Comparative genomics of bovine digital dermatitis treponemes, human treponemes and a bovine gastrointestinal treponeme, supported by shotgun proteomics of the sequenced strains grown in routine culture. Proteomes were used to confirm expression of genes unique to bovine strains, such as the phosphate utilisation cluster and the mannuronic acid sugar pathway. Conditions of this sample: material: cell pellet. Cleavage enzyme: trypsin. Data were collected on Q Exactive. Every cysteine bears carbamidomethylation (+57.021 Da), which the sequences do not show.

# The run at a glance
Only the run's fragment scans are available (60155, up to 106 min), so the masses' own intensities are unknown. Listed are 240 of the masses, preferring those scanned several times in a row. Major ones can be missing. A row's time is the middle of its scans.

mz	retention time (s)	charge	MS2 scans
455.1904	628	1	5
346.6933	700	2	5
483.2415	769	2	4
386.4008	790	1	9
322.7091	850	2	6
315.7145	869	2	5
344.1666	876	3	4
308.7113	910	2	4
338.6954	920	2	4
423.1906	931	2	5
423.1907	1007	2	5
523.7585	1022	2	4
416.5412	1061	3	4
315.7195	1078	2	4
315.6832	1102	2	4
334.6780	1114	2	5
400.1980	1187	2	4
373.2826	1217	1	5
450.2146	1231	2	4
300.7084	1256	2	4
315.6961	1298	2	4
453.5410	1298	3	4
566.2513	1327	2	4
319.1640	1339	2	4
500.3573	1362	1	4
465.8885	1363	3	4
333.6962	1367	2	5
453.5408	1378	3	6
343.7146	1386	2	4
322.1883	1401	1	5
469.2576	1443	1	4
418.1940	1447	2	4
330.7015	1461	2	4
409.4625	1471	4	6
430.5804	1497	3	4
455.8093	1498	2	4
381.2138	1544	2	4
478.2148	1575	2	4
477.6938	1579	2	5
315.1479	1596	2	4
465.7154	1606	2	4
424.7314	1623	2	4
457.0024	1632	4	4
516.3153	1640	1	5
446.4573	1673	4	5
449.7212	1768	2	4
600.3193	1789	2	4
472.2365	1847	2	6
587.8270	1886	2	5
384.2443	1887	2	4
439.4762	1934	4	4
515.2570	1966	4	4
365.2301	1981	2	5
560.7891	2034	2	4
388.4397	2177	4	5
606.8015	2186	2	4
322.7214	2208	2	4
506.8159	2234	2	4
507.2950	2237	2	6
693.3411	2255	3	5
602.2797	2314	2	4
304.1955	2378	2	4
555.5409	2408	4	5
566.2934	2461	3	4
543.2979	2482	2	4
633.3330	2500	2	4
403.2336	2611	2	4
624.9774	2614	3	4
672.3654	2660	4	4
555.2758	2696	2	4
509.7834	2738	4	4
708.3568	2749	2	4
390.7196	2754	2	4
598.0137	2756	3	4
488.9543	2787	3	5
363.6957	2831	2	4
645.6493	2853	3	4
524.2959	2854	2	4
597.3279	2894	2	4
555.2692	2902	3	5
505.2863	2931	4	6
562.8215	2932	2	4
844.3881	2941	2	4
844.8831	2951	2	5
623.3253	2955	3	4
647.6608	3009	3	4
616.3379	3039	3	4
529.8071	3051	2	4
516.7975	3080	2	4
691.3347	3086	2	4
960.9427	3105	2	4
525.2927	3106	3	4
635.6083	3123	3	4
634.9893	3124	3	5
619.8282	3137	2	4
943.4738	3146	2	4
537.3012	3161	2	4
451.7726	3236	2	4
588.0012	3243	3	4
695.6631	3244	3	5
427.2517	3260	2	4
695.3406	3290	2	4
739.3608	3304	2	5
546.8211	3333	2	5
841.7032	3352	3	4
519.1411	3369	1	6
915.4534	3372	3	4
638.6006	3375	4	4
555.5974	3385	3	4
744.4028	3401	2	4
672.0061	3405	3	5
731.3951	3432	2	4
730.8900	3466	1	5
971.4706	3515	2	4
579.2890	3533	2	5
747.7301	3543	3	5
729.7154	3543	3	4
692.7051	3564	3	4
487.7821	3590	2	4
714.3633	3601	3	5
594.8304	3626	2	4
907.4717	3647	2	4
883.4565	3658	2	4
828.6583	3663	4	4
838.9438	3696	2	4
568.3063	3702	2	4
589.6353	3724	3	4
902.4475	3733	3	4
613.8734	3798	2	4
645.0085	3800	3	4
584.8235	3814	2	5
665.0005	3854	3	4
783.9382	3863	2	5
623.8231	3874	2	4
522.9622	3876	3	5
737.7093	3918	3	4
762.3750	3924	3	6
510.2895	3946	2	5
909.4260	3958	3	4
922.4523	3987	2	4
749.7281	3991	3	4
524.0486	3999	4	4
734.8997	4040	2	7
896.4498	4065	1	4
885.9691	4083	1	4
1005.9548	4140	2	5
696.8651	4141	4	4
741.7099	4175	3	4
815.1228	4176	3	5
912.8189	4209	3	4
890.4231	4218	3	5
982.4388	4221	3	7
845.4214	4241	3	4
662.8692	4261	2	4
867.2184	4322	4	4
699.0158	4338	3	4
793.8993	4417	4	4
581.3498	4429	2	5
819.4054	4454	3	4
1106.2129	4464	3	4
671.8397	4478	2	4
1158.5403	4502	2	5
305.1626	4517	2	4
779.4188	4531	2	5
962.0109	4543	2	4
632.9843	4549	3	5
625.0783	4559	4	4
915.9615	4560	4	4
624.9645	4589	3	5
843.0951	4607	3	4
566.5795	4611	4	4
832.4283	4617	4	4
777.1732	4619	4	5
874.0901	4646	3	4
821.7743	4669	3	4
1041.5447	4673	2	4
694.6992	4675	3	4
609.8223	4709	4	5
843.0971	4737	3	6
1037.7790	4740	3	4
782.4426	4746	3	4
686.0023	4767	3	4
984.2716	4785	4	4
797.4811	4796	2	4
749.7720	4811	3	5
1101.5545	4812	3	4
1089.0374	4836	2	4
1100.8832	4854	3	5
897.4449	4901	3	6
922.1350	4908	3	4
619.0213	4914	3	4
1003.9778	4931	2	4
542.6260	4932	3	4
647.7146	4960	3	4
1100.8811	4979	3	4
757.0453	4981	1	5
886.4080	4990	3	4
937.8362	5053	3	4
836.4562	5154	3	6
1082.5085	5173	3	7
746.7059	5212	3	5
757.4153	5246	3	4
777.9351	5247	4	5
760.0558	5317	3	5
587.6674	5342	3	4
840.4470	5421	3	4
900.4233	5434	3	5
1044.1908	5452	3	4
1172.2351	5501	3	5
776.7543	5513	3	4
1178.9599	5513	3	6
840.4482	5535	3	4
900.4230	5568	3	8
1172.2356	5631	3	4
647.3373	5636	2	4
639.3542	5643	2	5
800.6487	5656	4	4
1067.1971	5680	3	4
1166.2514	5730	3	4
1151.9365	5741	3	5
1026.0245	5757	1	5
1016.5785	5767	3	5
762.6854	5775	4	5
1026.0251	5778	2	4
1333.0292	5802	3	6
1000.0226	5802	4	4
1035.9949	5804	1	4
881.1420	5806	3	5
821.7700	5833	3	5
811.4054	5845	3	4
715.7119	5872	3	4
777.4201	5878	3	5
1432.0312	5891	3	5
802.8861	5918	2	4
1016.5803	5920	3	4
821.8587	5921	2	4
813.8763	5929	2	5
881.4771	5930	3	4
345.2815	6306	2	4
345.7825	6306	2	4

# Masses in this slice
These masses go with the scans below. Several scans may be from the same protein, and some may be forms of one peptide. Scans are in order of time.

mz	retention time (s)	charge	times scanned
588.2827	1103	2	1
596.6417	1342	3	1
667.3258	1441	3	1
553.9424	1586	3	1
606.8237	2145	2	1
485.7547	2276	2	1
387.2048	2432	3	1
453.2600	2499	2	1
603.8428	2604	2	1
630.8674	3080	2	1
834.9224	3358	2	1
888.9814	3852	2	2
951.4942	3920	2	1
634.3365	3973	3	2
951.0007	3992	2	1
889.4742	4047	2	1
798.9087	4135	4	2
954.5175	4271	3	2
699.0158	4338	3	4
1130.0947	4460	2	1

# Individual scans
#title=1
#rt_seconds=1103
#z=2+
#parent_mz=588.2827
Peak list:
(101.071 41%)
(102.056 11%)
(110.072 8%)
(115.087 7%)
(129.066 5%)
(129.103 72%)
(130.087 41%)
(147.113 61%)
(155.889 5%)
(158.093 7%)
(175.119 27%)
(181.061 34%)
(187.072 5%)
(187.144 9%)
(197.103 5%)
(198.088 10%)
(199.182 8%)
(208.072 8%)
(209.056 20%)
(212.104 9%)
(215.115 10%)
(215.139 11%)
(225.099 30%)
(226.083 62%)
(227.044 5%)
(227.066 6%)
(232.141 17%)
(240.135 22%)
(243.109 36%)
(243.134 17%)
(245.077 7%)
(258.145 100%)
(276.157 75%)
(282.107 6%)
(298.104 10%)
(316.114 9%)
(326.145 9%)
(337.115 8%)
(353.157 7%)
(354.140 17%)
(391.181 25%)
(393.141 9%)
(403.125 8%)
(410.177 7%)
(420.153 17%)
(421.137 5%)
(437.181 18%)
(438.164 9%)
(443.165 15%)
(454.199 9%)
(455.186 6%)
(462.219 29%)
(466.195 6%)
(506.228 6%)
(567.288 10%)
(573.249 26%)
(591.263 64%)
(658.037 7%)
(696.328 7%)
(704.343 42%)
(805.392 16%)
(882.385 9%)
Peak assignments: 101.071 -> a1 | 102.056 -> immonium E | 129.103 -> y1-H2O | 130.087 -> y1-NH3 | 147.113 -> y1 | 187.072 -> int(AD) | 187.144 -> int(TI-CO) | 215.115 -> a2 | 215.139 -> int(TI) | 225.099 -> b2-H2O | 226.083 -> b2-NH3 | 227.066 -> int(DE-H2O) | 243.109 -> b2 | 243.134 -> int(IE) | 245.077 -> int(DE) | 258.145 -> y2-H2O | 276.157 -> y2 | 298.104 -> int(EAD-H2O) | 316.114 -> int(EAD) | 353.157 -> b3-H2O | 354.140 -> b3-NH3 | 391.181 -> y3 | 454.199 -> b4-H2O | 455.186 -> b4-NH3 | 462.219 -> y4 | 567.288 -> b5-H2O | 573.249 -> y5-H2O | 591.263 -> y5 | 696.328 -> b6-H2O | 704.343 -> y6 | 805.392 -> y7 | 882.385 -> b8-H2O
Sequences that fit: {"QNQTIEADEK": 0.99}

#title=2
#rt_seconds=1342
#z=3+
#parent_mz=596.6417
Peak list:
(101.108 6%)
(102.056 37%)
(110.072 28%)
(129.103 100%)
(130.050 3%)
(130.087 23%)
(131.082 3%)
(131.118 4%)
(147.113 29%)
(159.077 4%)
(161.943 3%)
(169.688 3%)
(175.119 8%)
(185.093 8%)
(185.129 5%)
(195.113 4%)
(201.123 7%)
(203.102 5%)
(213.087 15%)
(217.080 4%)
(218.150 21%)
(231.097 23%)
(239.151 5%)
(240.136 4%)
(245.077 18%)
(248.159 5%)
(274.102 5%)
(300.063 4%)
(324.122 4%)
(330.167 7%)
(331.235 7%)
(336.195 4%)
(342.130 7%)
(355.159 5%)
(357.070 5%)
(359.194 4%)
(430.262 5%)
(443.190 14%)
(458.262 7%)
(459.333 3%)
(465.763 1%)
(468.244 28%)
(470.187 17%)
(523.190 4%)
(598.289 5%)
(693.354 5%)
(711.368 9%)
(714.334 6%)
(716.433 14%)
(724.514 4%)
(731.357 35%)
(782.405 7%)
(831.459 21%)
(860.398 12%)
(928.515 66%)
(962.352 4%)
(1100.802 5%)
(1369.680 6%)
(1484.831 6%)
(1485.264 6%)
Peak assignments: 101.108 -> a1 | 102.056 -> immonium E | 129.103 -> y1-H2O | 130.087 -> y1-NH3 | 147.113 -> y1 | 201.123 -> y2-NH3 | 218.150 -> y2 | 274.102 -> int(SAD) | 324.122 -> int(DEP-H2O) | 330.167 -> int(TEV) | 331.235 -> y3 | 342.130 -> int(DEP) | 359.194 -> b3 | 458.262 -> b4 | 459.333 -> y4 | 470.187 -> int(PDEQ) | 598.289 -> int(PDEQK) | 711.368 -> int(PDEQKL) | 714.334 -> b7-NH3 | 716.433 -> y6 | 731.357 -> b7 | 831.459 -> y7 | 860.398 -> b8 | 928.515 -> y8
Sequences that fit: {"KTEVSADEPDEQKLAK": 0.99}

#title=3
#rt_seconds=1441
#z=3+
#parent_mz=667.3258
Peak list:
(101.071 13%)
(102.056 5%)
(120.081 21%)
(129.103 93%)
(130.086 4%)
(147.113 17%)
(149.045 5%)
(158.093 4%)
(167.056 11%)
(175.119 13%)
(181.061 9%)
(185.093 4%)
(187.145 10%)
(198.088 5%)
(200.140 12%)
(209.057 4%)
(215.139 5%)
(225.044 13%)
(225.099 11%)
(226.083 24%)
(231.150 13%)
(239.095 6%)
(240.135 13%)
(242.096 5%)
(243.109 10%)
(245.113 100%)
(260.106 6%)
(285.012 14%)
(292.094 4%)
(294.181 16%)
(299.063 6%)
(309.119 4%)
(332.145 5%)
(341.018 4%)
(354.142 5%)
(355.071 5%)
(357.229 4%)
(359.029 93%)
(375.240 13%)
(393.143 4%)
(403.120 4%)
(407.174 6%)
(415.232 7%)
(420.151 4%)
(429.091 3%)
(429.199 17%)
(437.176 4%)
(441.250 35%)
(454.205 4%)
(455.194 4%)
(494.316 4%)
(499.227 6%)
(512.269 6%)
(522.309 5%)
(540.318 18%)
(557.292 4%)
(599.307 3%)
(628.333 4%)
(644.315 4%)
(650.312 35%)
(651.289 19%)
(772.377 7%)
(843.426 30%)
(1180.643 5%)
Peak assignments: 101.071 -> a1 | 102.056 -> immonium E | 225.099 -> b2-H2O | 226.083 -> b2-NH3 | 243.109 -> b2 | 245.113 -> y2 | 332.145 -> y3 | 354.142 -> b3-NH3 | 429.199 -> y4 | 454.205 -> b4-H2O | 455.194 -> b4-NH3 | 557.292 -> y5 | 628.333 -> y6 | 772.377 -> y8 | 843.426 -> y9
Sequences that fit: {"QNQTIEADEKAGSAKPSPE": 0.90}

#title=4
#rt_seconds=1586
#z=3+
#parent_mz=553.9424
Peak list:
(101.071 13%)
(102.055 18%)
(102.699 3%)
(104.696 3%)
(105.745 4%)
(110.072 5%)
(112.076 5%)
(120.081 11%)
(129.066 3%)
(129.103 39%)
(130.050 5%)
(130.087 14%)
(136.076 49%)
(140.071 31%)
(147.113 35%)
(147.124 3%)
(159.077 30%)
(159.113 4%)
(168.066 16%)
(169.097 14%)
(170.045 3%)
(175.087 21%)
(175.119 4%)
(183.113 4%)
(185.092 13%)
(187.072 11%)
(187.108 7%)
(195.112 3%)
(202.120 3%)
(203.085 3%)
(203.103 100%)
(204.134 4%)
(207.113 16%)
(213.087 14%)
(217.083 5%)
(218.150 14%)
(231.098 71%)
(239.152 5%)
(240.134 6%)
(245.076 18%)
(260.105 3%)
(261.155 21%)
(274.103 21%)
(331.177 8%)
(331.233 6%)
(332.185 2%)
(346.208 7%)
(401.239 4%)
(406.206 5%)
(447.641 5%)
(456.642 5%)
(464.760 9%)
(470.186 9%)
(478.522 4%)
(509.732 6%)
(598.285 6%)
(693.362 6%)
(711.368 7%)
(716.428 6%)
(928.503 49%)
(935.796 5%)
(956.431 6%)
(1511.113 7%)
Compared with scan 2, the neutral mass is about 128.10 Da lighter. Recurring here: that scan's y1, y2, y3, y6 and y8. Moved by the same mass: scan 2's b3 to 231.098 (b2 here).
Peak assignments: 101.071 -> immonium Q | 102.055 -> immonium E | 129.103 -> y1-H2O | 130.087 -> y1-NH3 | 147.113 -> y1 | 203.103 -> a2 | 213.087 -> b2-H2O | 218.150 -> y2 | 231.098 -> b2 | 274.103 -> int(SAD) | 331.233 -> y3 | 464.760 -> y8++ | 470.186 -> int(PDEQ) | 598.285 -> int(PDEQK) | 711.368 -> int(PDEQKL) | 716.428 -> y6 | 928.503 -> y8
Sequences that fit: {"TEVSADEPDEQKLAK": 0.90}

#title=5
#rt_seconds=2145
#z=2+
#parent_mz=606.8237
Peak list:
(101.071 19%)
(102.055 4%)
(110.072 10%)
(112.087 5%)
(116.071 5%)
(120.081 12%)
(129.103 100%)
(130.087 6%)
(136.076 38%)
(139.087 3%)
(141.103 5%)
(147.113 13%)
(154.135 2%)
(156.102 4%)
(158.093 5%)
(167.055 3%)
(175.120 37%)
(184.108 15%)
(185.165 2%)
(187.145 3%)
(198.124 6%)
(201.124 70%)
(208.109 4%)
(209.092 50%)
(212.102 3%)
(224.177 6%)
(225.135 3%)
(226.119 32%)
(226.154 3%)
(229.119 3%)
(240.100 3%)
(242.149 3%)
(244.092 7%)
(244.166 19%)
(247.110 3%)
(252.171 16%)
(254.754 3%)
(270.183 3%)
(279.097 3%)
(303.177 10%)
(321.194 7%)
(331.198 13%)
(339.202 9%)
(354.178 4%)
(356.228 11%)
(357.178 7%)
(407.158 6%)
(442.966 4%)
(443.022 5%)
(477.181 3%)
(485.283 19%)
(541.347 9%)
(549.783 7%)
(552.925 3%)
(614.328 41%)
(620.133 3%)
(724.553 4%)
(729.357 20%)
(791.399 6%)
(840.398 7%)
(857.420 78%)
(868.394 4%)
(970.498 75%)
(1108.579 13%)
Peak assignments: 101.071 -> immonium Q | 112.087 -> immonium R-NH3 | 136.076 -> immonium Y | 158.093 -> y1-NH3 | 175.120 -> y1 | 225.135 -> b2-H2O | 226.119 -> b2-NH3 | 339.202 -> b3-NH3 | 356.228 -> b3 | 357.178 -> int(IQD) | 407.158 -> int(QDY) | 614.328 -> y4 | 729.357 -> y5 | 840.398 -> y6-NH3 | 857.420 -> y6 | 970.498 -> y7
Sequences that fit: {"NKIQDYYLR": 0.90}

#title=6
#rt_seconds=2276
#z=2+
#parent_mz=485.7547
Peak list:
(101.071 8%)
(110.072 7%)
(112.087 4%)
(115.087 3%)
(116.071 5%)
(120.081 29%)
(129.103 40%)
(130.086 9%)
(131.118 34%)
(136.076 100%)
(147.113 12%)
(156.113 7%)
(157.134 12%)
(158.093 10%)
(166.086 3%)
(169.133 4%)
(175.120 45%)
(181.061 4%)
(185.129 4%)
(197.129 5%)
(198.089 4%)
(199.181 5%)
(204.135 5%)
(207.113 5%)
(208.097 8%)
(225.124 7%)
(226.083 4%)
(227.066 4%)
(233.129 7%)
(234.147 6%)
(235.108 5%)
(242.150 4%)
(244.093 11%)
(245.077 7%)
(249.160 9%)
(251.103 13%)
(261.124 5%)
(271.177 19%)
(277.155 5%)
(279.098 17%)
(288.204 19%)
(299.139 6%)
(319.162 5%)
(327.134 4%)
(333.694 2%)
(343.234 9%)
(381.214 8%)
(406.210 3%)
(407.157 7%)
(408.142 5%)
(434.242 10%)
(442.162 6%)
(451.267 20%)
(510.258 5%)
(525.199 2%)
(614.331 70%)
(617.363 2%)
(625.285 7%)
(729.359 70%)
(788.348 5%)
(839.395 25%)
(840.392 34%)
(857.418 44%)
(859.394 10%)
Relative to scan 5, this peptide measures about 242.14 Da lighter. Recurring here: scan 5's y1, y4, y5 and y6.
Peak assignments: 101.071 -> immonium Q | 112.087 -> immonium R-NH3 | 136.076 -> immonium Y | 158.093 -> y1-NH3 | 175.120 -> y1 | 225.124 -> b2-NH3 | 242.150 -> b2 | 244.093 -> int(QD) | 249.160 -> int(YL-CO) | 251.103 -> int(DY-CO) | 271.177 -> y2-NH3 | 277.155 -> int(YL) | 279.098 -> int(DY) | 288.204 -> y2 | 299.139 -> int(YY-CO) | 327.134 -> int(YY) | 407.157 -> int(QDY) | 434.242 -> y3-NH3 | 442.162 -> int(DYY) | 451.267 -> y3 | 614.331 -> y4 | 729.359 -> y5 | 840.392 -> y6-NH3 | 857.418 -> y6
Sequences that fit: {"IQDYYLR": 0.99}

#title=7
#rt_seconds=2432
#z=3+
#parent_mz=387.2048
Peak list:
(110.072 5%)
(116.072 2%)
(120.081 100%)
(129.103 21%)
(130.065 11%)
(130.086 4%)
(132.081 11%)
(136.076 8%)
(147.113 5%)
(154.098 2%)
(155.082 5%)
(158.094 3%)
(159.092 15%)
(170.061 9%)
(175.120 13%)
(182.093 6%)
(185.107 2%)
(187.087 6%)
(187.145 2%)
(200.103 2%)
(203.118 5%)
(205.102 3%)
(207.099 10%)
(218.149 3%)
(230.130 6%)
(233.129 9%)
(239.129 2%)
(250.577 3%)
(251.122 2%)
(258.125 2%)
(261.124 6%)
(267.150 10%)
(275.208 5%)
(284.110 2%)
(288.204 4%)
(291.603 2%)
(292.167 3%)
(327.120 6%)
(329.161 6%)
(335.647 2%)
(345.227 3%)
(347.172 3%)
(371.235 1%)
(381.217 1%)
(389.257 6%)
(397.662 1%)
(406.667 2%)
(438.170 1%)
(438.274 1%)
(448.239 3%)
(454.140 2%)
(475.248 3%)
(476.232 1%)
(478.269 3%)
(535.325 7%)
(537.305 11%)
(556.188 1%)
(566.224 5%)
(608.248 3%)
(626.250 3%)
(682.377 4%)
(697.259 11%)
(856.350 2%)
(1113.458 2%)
Peak assignments: 120.081 -> immonium F | 129.103 -> y1-H2O | 130.086 -> y1-NH3 | 136.076 -> immonium Y | 147.113 -> y1 | 182.093 -> b2-H2O | 200.103 -> b2 | 275.208 -> y2 | 329.161 -> b3-H2O | 347.172 -> b3 | 438.274 -> y3 | 476.232 -> b4-H2O | 535.325 -> y4
Sequences that fit: {"QAFFMPYKK": 0.99}

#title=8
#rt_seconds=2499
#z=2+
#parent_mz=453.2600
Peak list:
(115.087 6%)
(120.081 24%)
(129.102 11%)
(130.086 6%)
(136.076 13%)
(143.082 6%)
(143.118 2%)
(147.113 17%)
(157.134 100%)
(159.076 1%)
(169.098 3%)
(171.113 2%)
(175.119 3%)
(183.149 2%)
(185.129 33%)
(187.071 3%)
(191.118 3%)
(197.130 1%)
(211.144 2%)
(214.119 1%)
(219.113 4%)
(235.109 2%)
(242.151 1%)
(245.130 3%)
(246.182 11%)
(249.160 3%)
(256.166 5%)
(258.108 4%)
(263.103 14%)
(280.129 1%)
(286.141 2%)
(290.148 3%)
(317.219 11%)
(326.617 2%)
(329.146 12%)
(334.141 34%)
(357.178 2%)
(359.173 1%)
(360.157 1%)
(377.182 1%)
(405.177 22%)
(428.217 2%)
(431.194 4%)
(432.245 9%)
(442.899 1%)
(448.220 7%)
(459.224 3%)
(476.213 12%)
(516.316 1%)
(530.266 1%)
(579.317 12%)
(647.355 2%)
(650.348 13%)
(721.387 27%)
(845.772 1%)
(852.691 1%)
Peak assignments: 115.087 -> int(AA-CO) | 120.081 -> immonium F | 129.102 -> y1-H2O | 130.086 -> y1-NH3 | 143.082 -> int(AA) | 143.118 -> int(AV-CO) | 147.113 -> y1 | 157.134 -> a2 | 159.076 -> int(DA-CO) | 171.113 -> int(AV) | 185.129 -> b2 | 187.071 -> int(DA) | 191.118 -> int(AF-CO) | 219.113 -> int(AF) | 235.109 -> int(FD-CO) | 246.182 -> y2 | 256.166 -> b3 | 263.103 -> int(FD) | 286.141 -> int(DAV) | 290.148 -> int(AAF) | 317.219 -> y3 | 334.141 -> int(AFD) | 405.177 -> int(AAFD) | 432.245 -> y4 | 579.317 -> y5 | 650.348 -> y6 | 721.387 -> y7
Sequences that fit: {"ALAAFDAVK": 0.99}

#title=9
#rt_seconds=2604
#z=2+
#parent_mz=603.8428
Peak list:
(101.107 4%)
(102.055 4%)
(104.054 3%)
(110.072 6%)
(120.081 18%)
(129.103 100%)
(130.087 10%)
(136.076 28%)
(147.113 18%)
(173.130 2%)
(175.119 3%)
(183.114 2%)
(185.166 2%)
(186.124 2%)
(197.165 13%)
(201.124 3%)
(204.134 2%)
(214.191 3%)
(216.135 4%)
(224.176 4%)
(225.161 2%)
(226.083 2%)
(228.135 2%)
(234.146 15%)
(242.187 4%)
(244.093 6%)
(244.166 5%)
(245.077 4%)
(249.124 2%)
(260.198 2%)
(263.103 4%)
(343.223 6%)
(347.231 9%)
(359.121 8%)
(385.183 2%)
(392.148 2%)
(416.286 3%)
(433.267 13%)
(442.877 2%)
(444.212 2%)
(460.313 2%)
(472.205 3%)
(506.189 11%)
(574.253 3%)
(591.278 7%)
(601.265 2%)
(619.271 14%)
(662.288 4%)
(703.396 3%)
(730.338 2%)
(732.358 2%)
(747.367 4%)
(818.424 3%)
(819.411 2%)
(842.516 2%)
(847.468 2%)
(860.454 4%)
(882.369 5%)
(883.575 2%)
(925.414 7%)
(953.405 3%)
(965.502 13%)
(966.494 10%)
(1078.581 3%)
Peak assignments: 101.107 -> a1 | 102.055 -> immonium E | 120.081 -> immonium F | 129.103 -> y1-H2O | 130.087 -> y1-NH3 | 147.113 -> y1 | 214.191 -> a2 | 216.135 -> y2-H2O | 224.176 -> b2-H2O | 225.161 -> b2-NH3 | 234.146 -> y2 | 242.187 -> b2 | 347.231 -> y3 | 359.121 -> int(DEN) | 392.148 -> int(FDE) | 460.313 -> y4 | 472.205 -> int(DENI) | 506.189 -> int(FDEN) | 703.396 -> y6 | 730.338 -> b6-NH3 | 747.367 -> b6 | 818.424 -> y7 | 860.454 -> b7 | 965.502 -> y8 | 1078.581 -> y9
Sequences that fit: {"KIFDENILSK": 0.99}

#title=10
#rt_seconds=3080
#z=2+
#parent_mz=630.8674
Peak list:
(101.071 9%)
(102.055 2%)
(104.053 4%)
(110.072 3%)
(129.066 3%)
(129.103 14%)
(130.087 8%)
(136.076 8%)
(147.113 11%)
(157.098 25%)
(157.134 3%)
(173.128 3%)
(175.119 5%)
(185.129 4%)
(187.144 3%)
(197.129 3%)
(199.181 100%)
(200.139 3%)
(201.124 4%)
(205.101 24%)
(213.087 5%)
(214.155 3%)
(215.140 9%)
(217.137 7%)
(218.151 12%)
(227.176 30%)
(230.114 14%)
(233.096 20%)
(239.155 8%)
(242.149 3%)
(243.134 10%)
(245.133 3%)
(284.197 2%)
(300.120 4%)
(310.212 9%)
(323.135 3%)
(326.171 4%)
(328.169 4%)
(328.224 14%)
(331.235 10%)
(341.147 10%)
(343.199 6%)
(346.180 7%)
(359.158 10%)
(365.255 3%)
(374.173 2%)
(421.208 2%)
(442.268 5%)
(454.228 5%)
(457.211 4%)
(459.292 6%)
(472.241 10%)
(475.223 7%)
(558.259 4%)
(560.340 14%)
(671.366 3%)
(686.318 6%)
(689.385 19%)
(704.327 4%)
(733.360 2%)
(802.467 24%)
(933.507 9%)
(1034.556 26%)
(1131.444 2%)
Peak assignments: 101.071 -> immonium Q | 102.055 -> immonium E | 104.053 -> immonium M | 129.103 -> y1-H2O | 130.087 -> y1-NH3 | 147.113 -> y1 | 157.134 -> int(IA-CO) | 185.129 -> int(IA) | 187.144 -> int(IT-CO) | 197.129 -> int(IT-H2O) | 199.181 -> a2 | 200.139 -> y2-H2O | 201.124 -> y2-NH3 | 205.101 -> int(TM-CO) | 214.155 -> int(QI-CO) | 215.140 -> int(IT) | 217.137 -> int(MI-CO) | 218.151 -> y2 | 227.176 -> b2 | 230.114 -> int(TQ) | 233.096 -> int(TM) | 242.149 -> int(QI) | 243.134 -> int(IE) | 245.133 -> int(MI) | 310.212 -> b3-H2O | 328.169 -> int(ITM-H2O) | 328.224 -> b3 | 331.235 -> y3 | 341.147 -> int(ETQ-H2O) | 343.199 -> int(TQI) | 346.180 -> int(ITM) | 359.158 -> int(ETQ) | 374.173 -> int(MIE) | 442.268 -> y4-NH3 | 459.292 -> y4 | 472.241 -> int(IETQ) | 475.223 -> int(TMIE) | 560.340 -> y5 | 689.385 -> y6 | 802.467 -> y7 | 933.507 -> y8 | 1034.556 -> y9
Sequences that fit: {"LITMIETQIAK": 0.99}

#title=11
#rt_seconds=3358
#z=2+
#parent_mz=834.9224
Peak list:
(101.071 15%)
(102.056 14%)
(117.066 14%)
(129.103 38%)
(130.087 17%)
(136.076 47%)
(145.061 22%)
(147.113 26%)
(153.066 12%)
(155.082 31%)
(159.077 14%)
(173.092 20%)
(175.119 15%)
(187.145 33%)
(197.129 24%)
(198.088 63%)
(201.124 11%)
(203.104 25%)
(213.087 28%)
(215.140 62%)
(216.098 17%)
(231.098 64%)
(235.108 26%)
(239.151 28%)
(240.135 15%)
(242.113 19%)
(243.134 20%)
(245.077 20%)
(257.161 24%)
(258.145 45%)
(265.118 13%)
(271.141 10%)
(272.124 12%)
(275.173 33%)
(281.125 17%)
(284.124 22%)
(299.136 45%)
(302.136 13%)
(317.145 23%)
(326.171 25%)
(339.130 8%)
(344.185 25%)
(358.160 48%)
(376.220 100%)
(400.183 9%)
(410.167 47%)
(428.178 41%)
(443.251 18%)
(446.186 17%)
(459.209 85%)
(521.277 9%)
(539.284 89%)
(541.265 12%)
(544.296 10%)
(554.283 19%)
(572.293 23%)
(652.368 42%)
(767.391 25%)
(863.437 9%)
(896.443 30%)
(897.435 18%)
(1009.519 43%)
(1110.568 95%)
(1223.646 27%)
Peak assignments: 101.071 -> immonium Q | 102.056 -> immonium E | 117.066 -> a2 | 129.103 -> y1-H2O | 130.087 -> y1-NH3 | 136.076 -> immonium Y | 145.061 -> b2 | 147.113 -> y1 | 155.082 -> int(AT-H2O) | 159.077 -> int(SA) | 173.092 -> int(AT) | 187.145 -> int(IT-CO) | 197.129 -> int(IT-H2O) | 198.088 -> b3-H2O | 203.104 -> int(TE-CO) | 213.087 -> int(TE-H2O) | 215.140 -> int(IT) | 216.098 -> b3 | 231.098 -> int(TE) | 243.134 -> int(EI) | 245.077 -> int(ED) | 257.161 -> y2-H2O | 258.145 -> y2-NH3 | 265.118 -> int(YT) | 275.173 -> y2 | 284.124 -> int(ATE-H2O) | 299.136 -> b4-H2O | 302.136 -> int(ATE) | 317.145 -> b4 | 358.160 -> int(LED) | 376.220 -> y3 | 428.178 -> b5-H2O | 446.186 -> b5 | 459.209 -> int(TLED) | 521.277 -> y4-H2O | 539.284 -> y4 | 541.265 -> b6-H2O | 652.368 -> y5 | 767.391 -> y6 | 896.443 -> y7 | 1009.519 -> y8 | 1110.568 -> y9 | 1223.646 -> y10
Sequences that fit: {"GSATEITLEDIYTQK": 0.99}

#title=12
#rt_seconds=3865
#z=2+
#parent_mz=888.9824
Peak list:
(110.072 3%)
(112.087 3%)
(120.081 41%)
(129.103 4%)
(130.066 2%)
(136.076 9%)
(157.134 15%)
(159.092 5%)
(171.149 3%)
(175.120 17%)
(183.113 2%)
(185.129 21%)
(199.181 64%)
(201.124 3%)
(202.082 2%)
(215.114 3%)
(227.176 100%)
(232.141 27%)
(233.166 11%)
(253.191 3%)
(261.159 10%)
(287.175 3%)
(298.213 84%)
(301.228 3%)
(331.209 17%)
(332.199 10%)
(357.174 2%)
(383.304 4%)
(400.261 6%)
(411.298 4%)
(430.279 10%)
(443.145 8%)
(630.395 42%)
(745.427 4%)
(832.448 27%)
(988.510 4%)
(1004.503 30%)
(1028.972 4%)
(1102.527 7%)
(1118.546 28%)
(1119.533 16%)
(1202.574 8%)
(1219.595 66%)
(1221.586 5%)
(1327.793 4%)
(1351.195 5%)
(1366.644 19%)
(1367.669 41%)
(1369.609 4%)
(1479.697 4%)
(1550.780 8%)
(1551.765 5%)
Peak assignments: 112.087 -> immonium R-NH3 | 120.081 -> immonium F | 157.134 -> int(IA-CO) | 175.120 -> y1 | 183.113 -> int(SI-H2O) | 185.129 -> int(IA) | 199.181 -> a2 | 201.124 -> int(SI) | 215.114 -> y2-NH3 | 227.176 -> b2 | 232.141 -> y2 | 233.166 -> int(LF-CO) | 261.159 -> int(LF) | 298.213 -> b3 | 331.209 -> y3 | 332.199 -> int(ALF) | 383.304 -> a4 | 411.298 -> b4 | 430.279 -> y4 | 630.395 -> y6 | 745.427 -> y7 | 832.448 -> y8 | 1004.503 -> y10 | 1118.546 -> y11 | 1202.574 -> y12-NH3 | 1219.595 -> y12 | 1550.780 -> y15
Sequences that fit: {"IIALFTNGDSDSIVVGR": 0.99}

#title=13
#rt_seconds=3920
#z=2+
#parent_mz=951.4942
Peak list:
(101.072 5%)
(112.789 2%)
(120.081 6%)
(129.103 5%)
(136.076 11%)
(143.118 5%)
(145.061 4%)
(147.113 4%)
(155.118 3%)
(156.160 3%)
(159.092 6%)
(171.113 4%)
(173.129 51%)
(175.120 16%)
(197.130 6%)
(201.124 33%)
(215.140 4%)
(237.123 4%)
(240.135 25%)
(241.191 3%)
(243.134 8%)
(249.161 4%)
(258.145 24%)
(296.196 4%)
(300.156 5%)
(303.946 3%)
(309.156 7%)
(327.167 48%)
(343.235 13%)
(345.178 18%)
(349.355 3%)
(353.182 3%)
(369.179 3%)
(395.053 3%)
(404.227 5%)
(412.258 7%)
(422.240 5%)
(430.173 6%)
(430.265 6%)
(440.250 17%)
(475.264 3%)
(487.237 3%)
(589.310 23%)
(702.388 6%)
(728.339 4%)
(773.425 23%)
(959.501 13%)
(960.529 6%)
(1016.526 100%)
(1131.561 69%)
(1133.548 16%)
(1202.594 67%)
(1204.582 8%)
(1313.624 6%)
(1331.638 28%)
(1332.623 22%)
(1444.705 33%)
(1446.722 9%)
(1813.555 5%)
Peak assignments: 101.072 -> immonium Q | 143.118 -> int(IG-CO) | 145.061 -> int(GS) | 159.092 -> immonium W | 171.113 -> int(IG) | 173.129 -> a2 | 175.120 -> y1 | 201.124 -> b2 | 215.140 -> int(LE-CO) | 240.135 -> b3-H2O | 243.134 -> int(LE) | 258.145 -> b3 | 327.167 -> b4-H2O | 345.178 -> b4 | 404.227 -> y3 | 430.173 -> int(AN[Deamidated]GW) | 440.250 -> b5-H2O | 475.264 -> y4 | 589.310 -> y5 | 702.388 -> y6 | 773.425 -> y7 | 959.501 -> y8 | 1016.526 -> y9 | 1131.561 -> y10 | 1202.594 -> y11 | 1313.624 -> y12-H2O | 1331.638 -> y12 | 1444.705 -> y13
Sequences that fit: {"SIGSILEAN[Deamidated]GWAINAQTR": 0.99}

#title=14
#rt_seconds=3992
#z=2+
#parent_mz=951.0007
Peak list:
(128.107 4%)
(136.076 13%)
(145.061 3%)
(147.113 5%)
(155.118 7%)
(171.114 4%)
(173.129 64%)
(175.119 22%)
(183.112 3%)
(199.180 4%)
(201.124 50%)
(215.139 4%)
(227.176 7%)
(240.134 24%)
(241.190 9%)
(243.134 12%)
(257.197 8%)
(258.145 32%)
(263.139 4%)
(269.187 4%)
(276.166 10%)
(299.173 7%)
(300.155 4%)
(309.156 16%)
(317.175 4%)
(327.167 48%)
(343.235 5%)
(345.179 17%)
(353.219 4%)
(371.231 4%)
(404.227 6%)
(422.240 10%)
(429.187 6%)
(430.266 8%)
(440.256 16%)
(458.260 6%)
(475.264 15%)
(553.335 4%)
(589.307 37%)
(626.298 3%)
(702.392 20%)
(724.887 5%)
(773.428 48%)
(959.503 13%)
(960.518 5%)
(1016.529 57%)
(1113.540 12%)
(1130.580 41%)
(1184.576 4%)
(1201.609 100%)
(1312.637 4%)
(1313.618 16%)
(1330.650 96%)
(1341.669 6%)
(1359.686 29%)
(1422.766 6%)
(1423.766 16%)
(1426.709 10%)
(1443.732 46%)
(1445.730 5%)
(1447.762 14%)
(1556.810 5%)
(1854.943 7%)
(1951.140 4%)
Against scan 13, this peptide measures about 0.99 Da lighter. Recurring here: that scan's y1, y3, y4, y5, y6, y7, y8 and y9. Shifted by that mass: scan 13's y10 to 1130.580, y11 to 1201.609, y12 to 1330.650, y13 to 1443.732.
Peak assignments: 145.061 -> int(GS) | 171.114 -> int(IG) | 173.129 -> a2 | 175.119 -> y1 | 183.112 -> b2-H2O | 199.180 -> int(IL-CO) | 201.124 -> b2 | 215.139 -> int(LE-CO) | 227.176 -> int(IL) | 240.134 -> b3-H2O | 243.134 -> int(LE) | 258.145 -> b3 | 276.166 -> y2 | 299.173 -> int(AIN) | 327.167 -> b4-H2O | 345.179 -> b4 | 371.231 -> int(IGSI) | 404.227 -> y3 | 429.187 -> int(ANGW) | 430.266 -> a5 | 440.256 -> b5-H2O | 458.260 -> b5 | 475.264 -> y4 | 553.335 -> b6-H2O | 589.307 -> y5 | 702.392 -> y6 | 773.428 -> y7 | 959.503 -> y8 | 1016.529 -> y9 | 1113.540 -> y10-NH3 | 1130.580 -> y10 | 1184.576 -> y11-NH3 | 1201.609 -> y11 | 1312.637 -> y12-H2O | 1313.618 -> y12-NH3 | 1330.650 -> y12 | 1443.732 -> y13 | 1556.810 -> y14
Sequences that fit: {"SIGSILEANGWAINAQTR": 0.99}

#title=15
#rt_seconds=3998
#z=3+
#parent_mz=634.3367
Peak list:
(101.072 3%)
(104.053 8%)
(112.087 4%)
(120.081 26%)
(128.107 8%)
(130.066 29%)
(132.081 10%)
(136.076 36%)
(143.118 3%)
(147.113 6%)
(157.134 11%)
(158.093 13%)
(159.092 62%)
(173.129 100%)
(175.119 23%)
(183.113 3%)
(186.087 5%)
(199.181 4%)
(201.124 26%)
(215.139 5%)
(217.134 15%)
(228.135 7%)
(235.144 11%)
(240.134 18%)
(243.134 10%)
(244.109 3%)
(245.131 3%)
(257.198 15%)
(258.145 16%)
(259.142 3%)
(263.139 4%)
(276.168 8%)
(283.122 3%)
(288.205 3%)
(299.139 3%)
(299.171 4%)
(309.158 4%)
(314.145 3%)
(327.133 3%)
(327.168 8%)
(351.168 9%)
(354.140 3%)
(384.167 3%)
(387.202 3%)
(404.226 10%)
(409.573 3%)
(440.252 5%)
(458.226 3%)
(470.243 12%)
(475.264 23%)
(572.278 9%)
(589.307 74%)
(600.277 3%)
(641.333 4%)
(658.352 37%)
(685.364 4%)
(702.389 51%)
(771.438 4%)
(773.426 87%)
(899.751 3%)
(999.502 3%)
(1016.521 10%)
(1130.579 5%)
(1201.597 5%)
Same neutral mass as scan 14, in a different charge state and at about the same time. Recurring here: scan 14's y3, y4, y5, y6, y7, y9, y10 and y11.
Peak assignments: 101.072 -> immonium Q | 112.087 -> immonium R-NH3 | 158.093 -> y1-NH3 | 159.092 -> immonium W | 173.129 -> a2 | 175.119 -> y1 | 183.113 -> b2-H2O | 186.087 -> int(AN) | 201.124 -> b2 | 215.139 -> int(LE-CO) | 228.135 -> int(IN) | 240.134 -> b3-H2O | 243.134 -> int(LE) | 244.109 -> int(GW) | 258.145 -> b3 | 259.142 -> y2-NH3 | 276.168 -> y2 | 299.171 -> int(AIN) | 314.145 -> int(NAQ) | 327.168 -> b4-H2O | 387.202 -> y3-NH3 | 404.226 -> y3 | 440.252 -> b5-H2O | 475.264 -> y4 | 572.278 -> y5-NH3 | 589.307 -> y5 | 685.364 -> y6-NH3 | 702.389 -> y6 | 771.438 -> b8 | 773.426 -> y7 | 999.502 -> y9-NH3 | 1016.521 -> y9 | 1130.579 -> y10 | 1201.597 -> y11
Sequences that fit: {"SIGSILEANGWAINAQTR": 0.99}

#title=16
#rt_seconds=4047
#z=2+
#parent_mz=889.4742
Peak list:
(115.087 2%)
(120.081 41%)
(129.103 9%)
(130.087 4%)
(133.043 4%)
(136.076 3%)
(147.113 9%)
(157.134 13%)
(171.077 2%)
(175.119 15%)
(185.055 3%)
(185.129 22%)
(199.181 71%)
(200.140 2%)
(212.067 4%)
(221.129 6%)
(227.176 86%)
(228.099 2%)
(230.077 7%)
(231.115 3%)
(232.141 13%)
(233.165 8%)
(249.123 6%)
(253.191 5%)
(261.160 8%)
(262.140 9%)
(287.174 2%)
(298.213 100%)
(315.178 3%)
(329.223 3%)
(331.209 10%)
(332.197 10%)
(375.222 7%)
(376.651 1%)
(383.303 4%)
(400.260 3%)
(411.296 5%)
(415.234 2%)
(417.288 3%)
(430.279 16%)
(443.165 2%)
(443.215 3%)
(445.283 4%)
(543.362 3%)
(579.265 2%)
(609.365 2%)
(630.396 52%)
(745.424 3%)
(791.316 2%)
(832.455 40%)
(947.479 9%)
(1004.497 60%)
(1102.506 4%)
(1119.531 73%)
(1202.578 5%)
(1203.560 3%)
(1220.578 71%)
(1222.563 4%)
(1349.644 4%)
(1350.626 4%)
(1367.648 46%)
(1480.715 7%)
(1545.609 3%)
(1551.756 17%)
Against scan 12, this peptide measures about 0.98 Da heavier. The peaks in common include scan 12's y1, y2, y3, y4, y6, y7, y8 and y10. Shifted by that mass: that scan's y11 to 1119.531, y12 to 1220.578, y15 to 1551.756.
Peak assignments: 120.081 -> immonium F | 157.134 -> int(IA-CO) | 175.119 -> y1 | 185.129 -> int(IA) | 199.181 -> a2 | 221.129 -> int(FT-CO) | 227.176 -> b2 | 231.115 -> int(FT-H2O) | 232.141 -> y2 | 233.165 -> int(LF-CO) | 249.123 -> int(FT) | 261.160 -> int(LF) | 298.213 -> b3 | 331.209 -> y3 | 332.197 -> int(ALF) | 383.303 -> a4 | 411.296 -> b4 | 430.279 -> y4 | 445.283 -> int(IALF) | 543.362 -> y5 | 630.396 -> y6 | 745.424 -> y7 | 832.455 -> y8 | 947.479 -> y9 | 1004.497 -> y10 | 1102.506 -> y11-NH3 | 1119.531 -> y11 | 1202.578 -> y12-H2O | 1203.560 -> y12-NH3 | 1220.578 -> y12 | 1349.644 -> y13-H2O | 1350.626 -> y13-NH3 | 1367.648 -> y13 | 1551.756 -> y15
Sequences that fit: {"IIALFTN[Deamidated]GDSDSIVVGR": 0.99}

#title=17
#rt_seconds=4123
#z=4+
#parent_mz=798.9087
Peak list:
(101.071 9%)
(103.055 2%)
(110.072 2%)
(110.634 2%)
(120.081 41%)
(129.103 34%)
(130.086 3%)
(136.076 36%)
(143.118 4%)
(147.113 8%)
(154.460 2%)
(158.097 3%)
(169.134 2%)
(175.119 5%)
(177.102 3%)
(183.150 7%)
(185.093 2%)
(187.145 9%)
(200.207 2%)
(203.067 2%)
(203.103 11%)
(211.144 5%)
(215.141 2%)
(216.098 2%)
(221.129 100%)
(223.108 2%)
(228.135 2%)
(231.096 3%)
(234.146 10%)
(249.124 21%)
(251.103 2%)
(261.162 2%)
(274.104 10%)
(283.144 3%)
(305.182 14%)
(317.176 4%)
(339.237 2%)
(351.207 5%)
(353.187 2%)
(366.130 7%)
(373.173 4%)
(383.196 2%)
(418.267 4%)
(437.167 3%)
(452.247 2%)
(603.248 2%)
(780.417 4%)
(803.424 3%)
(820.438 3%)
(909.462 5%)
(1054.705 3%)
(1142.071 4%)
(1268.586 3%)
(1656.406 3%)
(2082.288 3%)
Peak assignments: 120.081 -> immonium F | 129.103 -> y1-H2O | 130.086 -> y1-NH3 | 136.076 -> immonium Y | 147.113 -> y1 | 183.150 -> int(PL-CO) | 187.145 -> int(LT-CO) | 203.067 -> int(SD) | 203.103 -> int(TE-CO) | 211.144 -> int(PL) | 215.141 -> int(LT) | 216.098 -> int(NT) | 221.129 -> a2 | 223.108 -> int(YS-CO) | 231.096 -> int(TE) | 234.146 -> y2 | 249.124 -> b2 | 251.103 -> int(YS) | 261.162 -> int(FL) | 274.104 -> int(SDA) | 305.182 -> y3 | 339.237 -> int(KPL) | 366.130 -> int(YSD) | 373.173 -> int(DKE) | 418.267 -> y4 | 437.167 -> int(YSDA) | 909.462 -> y8
Sequences that fit: {"TFYSDAVKPLLGDKEFLTEEEFNTIASK": 0.90}

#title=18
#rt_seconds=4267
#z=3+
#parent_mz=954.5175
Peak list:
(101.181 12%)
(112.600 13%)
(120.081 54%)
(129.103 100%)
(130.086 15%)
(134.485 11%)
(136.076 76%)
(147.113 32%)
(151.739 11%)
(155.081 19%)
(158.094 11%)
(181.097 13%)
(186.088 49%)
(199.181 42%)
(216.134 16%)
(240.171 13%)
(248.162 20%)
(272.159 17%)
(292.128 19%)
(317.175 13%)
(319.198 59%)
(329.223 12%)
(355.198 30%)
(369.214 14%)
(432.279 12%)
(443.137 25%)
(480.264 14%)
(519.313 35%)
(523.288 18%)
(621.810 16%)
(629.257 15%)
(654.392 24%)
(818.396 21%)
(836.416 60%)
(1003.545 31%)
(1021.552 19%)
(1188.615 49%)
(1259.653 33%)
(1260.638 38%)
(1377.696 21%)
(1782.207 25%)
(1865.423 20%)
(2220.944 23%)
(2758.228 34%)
Peak assignments: 129.103 -> y1-H2O | 130.086 -> y1-NH3 | 136.076 -> immonium Y | 147.113 -> y1 | 155.081 -> int(PG) | 158.094 -> int(AN-CO) | 186.088 -> int(AN) | 216.134 -> b2 | 248.162 -> y2 | 272.159 -> int(SLA) | 292.128 -> int(YQ) | 319.198 -> y3 | 329.223 -> b3 | 355.198 -> int(PGLS) | 432.279 -> y4 | 519.313 -> y5 | 621.810 -> y12-NH3++ | 818.396 -> b7-H2O | 836.416 -> b7 | 1003.545 -> y9 | 1188.615 -> y11 | 1259.653 -> y12
Sequences that fit: {"SKLSEYQPGLSSVLIANAENLQSLATK": 0.90}

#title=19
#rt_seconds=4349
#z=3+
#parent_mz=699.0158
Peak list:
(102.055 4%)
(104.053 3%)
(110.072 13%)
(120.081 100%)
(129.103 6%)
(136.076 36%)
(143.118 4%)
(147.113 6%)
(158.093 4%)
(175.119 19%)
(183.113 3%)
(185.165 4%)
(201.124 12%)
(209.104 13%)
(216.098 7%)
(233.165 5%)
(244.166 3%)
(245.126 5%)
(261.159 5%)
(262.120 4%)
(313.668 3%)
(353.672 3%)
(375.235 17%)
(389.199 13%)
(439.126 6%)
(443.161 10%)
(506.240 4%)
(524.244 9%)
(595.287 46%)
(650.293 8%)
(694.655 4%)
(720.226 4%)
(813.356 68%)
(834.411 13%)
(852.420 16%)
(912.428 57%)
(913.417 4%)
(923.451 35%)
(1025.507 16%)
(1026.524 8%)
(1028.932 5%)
Peak assignments: 110.072 -> immonium H | 120.081 -> immonium F | 136.076 -> immonium Y | 158.093 -> y1-NH3 | 175.119 -> y1 | 183.113 -> int(SL-H2O) | 201.124 -> int(SL) | 209.104 -> b2 | 216.098 -> int(SGA) | 233.165 -> int(FL-CO) | 245.126 -> y2-NH3 | 261.159 -> int(FL) | 375.235 -> y3 | 389.199 -> b8-H2O++ | 439.126 -> int(YCD) | 506.240 -> b5-H2O | 524.244 -> b5 | 595.287 -> b6 | 650.293 -> y5 | 813.356 -> y6 | 834.411 -> b9-H2O | 852.420 -> b9 | 912.428 -> y7 | 923.451 -> b10 | 1025.507 -> y8
Sequences that fit: {"HASLDALSGAFLVYCDLSR": 0.99}

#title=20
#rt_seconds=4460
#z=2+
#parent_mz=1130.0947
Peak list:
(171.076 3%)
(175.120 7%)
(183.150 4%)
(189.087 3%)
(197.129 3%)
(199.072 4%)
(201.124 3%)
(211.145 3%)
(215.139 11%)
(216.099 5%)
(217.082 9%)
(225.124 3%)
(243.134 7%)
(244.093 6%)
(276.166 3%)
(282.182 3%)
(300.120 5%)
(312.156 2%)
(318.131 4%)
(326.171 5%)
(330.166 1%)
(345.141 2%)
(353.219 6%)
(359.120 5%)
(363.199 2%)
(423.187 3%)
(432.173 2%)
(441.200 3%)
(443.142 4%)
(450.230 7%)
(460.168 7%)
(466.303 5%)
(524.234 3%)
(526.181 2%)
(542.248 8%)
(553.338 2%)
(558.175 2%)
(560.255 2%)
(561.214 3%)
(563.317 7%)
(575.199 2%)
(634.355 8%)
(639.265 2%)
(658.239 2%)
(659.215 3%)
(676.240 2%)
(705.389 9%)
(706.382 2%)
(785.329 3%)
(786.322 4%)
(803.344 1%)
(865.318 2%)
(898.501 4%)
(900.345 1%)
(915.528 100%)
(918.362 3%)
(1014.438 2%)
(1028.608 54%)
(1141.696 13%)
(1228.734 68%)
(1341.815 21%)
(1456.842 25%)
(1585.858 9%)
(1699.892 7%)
Peak assignments: 171.076 -> int(ST-H2O) | 175.120 -> y1 | 183.150 -> int(LP-CO) | 189.087 -> int(ST) | 199.072 -> int(TD-H2O) | 201.124 -> int(IS) | 211.145 -> int(LP) | 215.139 -> a2 | 216.099 -> int(TN) | 217.082 -> int(TD) | 225.124 -> b2-H2O | 243.134 -> b2 | 244.093 -> int(NE) | 276.166 -> y2 | 282.182 -> int(PIA) | 300.120 -> int(TDT-H2O) | 312.156 -> int(LTD-H2O) | 318.131 -> int(TDT) | 326.171 -> b3-H2O | 330.166 -> int(LTD) | 345.141 -> int(TNE) | 353.219 -> int(PIAA) | 359.120 -> int(NED) | 363.199 -> y3 | 432.173 -> int(TDTN) | 441.200 -> b4-H2O | 450.230 -> y4 | 460.168 -> int(DTNE) | 466.303 -> int(PIAAL) | 542.248 -> b5-H2O | 553.338 -> int(PIAALS) | 560.255 -> b5 | 563.317 -> y5 | 634.355 -> y6 | 705.389 -> y7 | 785.329 -> b7-H2O | 786.322 -> b7-NH3 | 803.344 -> b7 | 898.501 -> y9-NH3 | 900.345 -> b8-H2O | 915.528 -> y9 | 918.362 -> b8 | 1014.438 -> b9-NH3 | 1028.608 -> y10 | 1141.696 -> y11 | 1228.734 -> y12 | 1341.815 -> y13 | 1456.842 -> y14 | 1585.858 -> y15 | 1699.892 -> y16
Sequences that fit: {"ELTDTNEDISILPIAALSSTR": 0.99}

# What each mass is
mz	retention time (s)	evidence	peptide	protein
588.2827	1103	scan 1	QNQTIEADEK	EF-hand domain-containing protein (A0A0B7GV59)
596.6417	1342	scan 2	KTEVSADEPDEQKLAK	EF-hand domain-containing protein (A0A0B7GV59)
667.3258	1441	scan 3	QNQTIEADEKAGSAKPSPE	EF-hand domain-containing protein (A0A0B7GV59)
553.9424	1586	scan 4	TEVSADEPDEQKLAK	EF-hand domain-containing protein (A0A0B7GV59)
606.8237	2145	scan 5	NKIQDYYLR	EF-hand domain-containing protein (A0A0B7GV59)
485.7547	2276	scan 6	IQDYYLR	EF-hand domain-containing protein (A0A0B7GV59)
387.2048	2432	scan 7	QAFFMPYKK	EF-hand domain-containing protein (A0A0B7GV59)
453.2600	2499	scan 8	ALAAFDAVK	EF-hand domain-containing protein (A0A0B7GV59)
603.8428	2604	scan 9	KIFDENILSK	EF-hand domain-containing protein (A0A0B7GV59)
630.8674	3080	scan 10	LITMIETQIAK	EF-hand domain-containing protein (A0A0B7GV59)
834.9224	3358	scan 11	GSATEITLEDIYTQK	EF-hand domain-containing protein (A0A0B7GV59)
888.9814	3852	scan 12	IIALFTNGDSDSIVVGR	EF-hand domain-containing protein (A0A0B7GV59)
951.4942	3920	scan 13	SIGSILEAN[Deamidated]GWAINAQTR	EF-hand domain-containing protein (A0A0B7GV59)
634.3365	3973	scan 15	SIGSILEANGWAINAQTR	EF-hand domain-containing protein (A0A0B7GV59)
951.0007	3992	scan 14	SIGSILEANGWAINAQTR	EF-hand domain-containing protein (A0A0B7GV59)
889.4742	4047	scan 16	IIALFTN[Deamidated]GDSDSIVVGR	EF-hand domain-containing protein (A0A0B7GV59)
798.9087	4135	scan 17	TFYSDAVKPLLGDKEFLTEEEFNTIASK	EF-hand domain-containing protein (A0A0B7GV59)
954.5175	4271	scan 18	SKLSEYQPGLSSVLIANAENLQSLATK	EF-hand domain-containing protein (A0A0B7GV59)
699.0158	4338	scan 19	HASLDALSGAFLVYCDLSR	EF-hand domain-containing protein (A0A0B7GV59)
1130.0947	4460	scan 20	ELTDTNEDISILPIAALSSTR	EF-hand domain-containing protein (A0A0B7GV59)

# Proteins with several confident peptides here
- Scans 1, 2, 3, 4, 5, 6, 7, 8, 9, 10, 11, 12, 13, 14, 15, 16, 17, 18, 19 and 20: 17 peptides of EF-hand domain-containing protein (TPHV1_40042, A0A0B7GV59, Treponema phagedenis). These scans cover residues 122-162, 219-284, 302-329, 440-458, 466-482, 510-529, 627-644 and 712-730 of its 730 residues.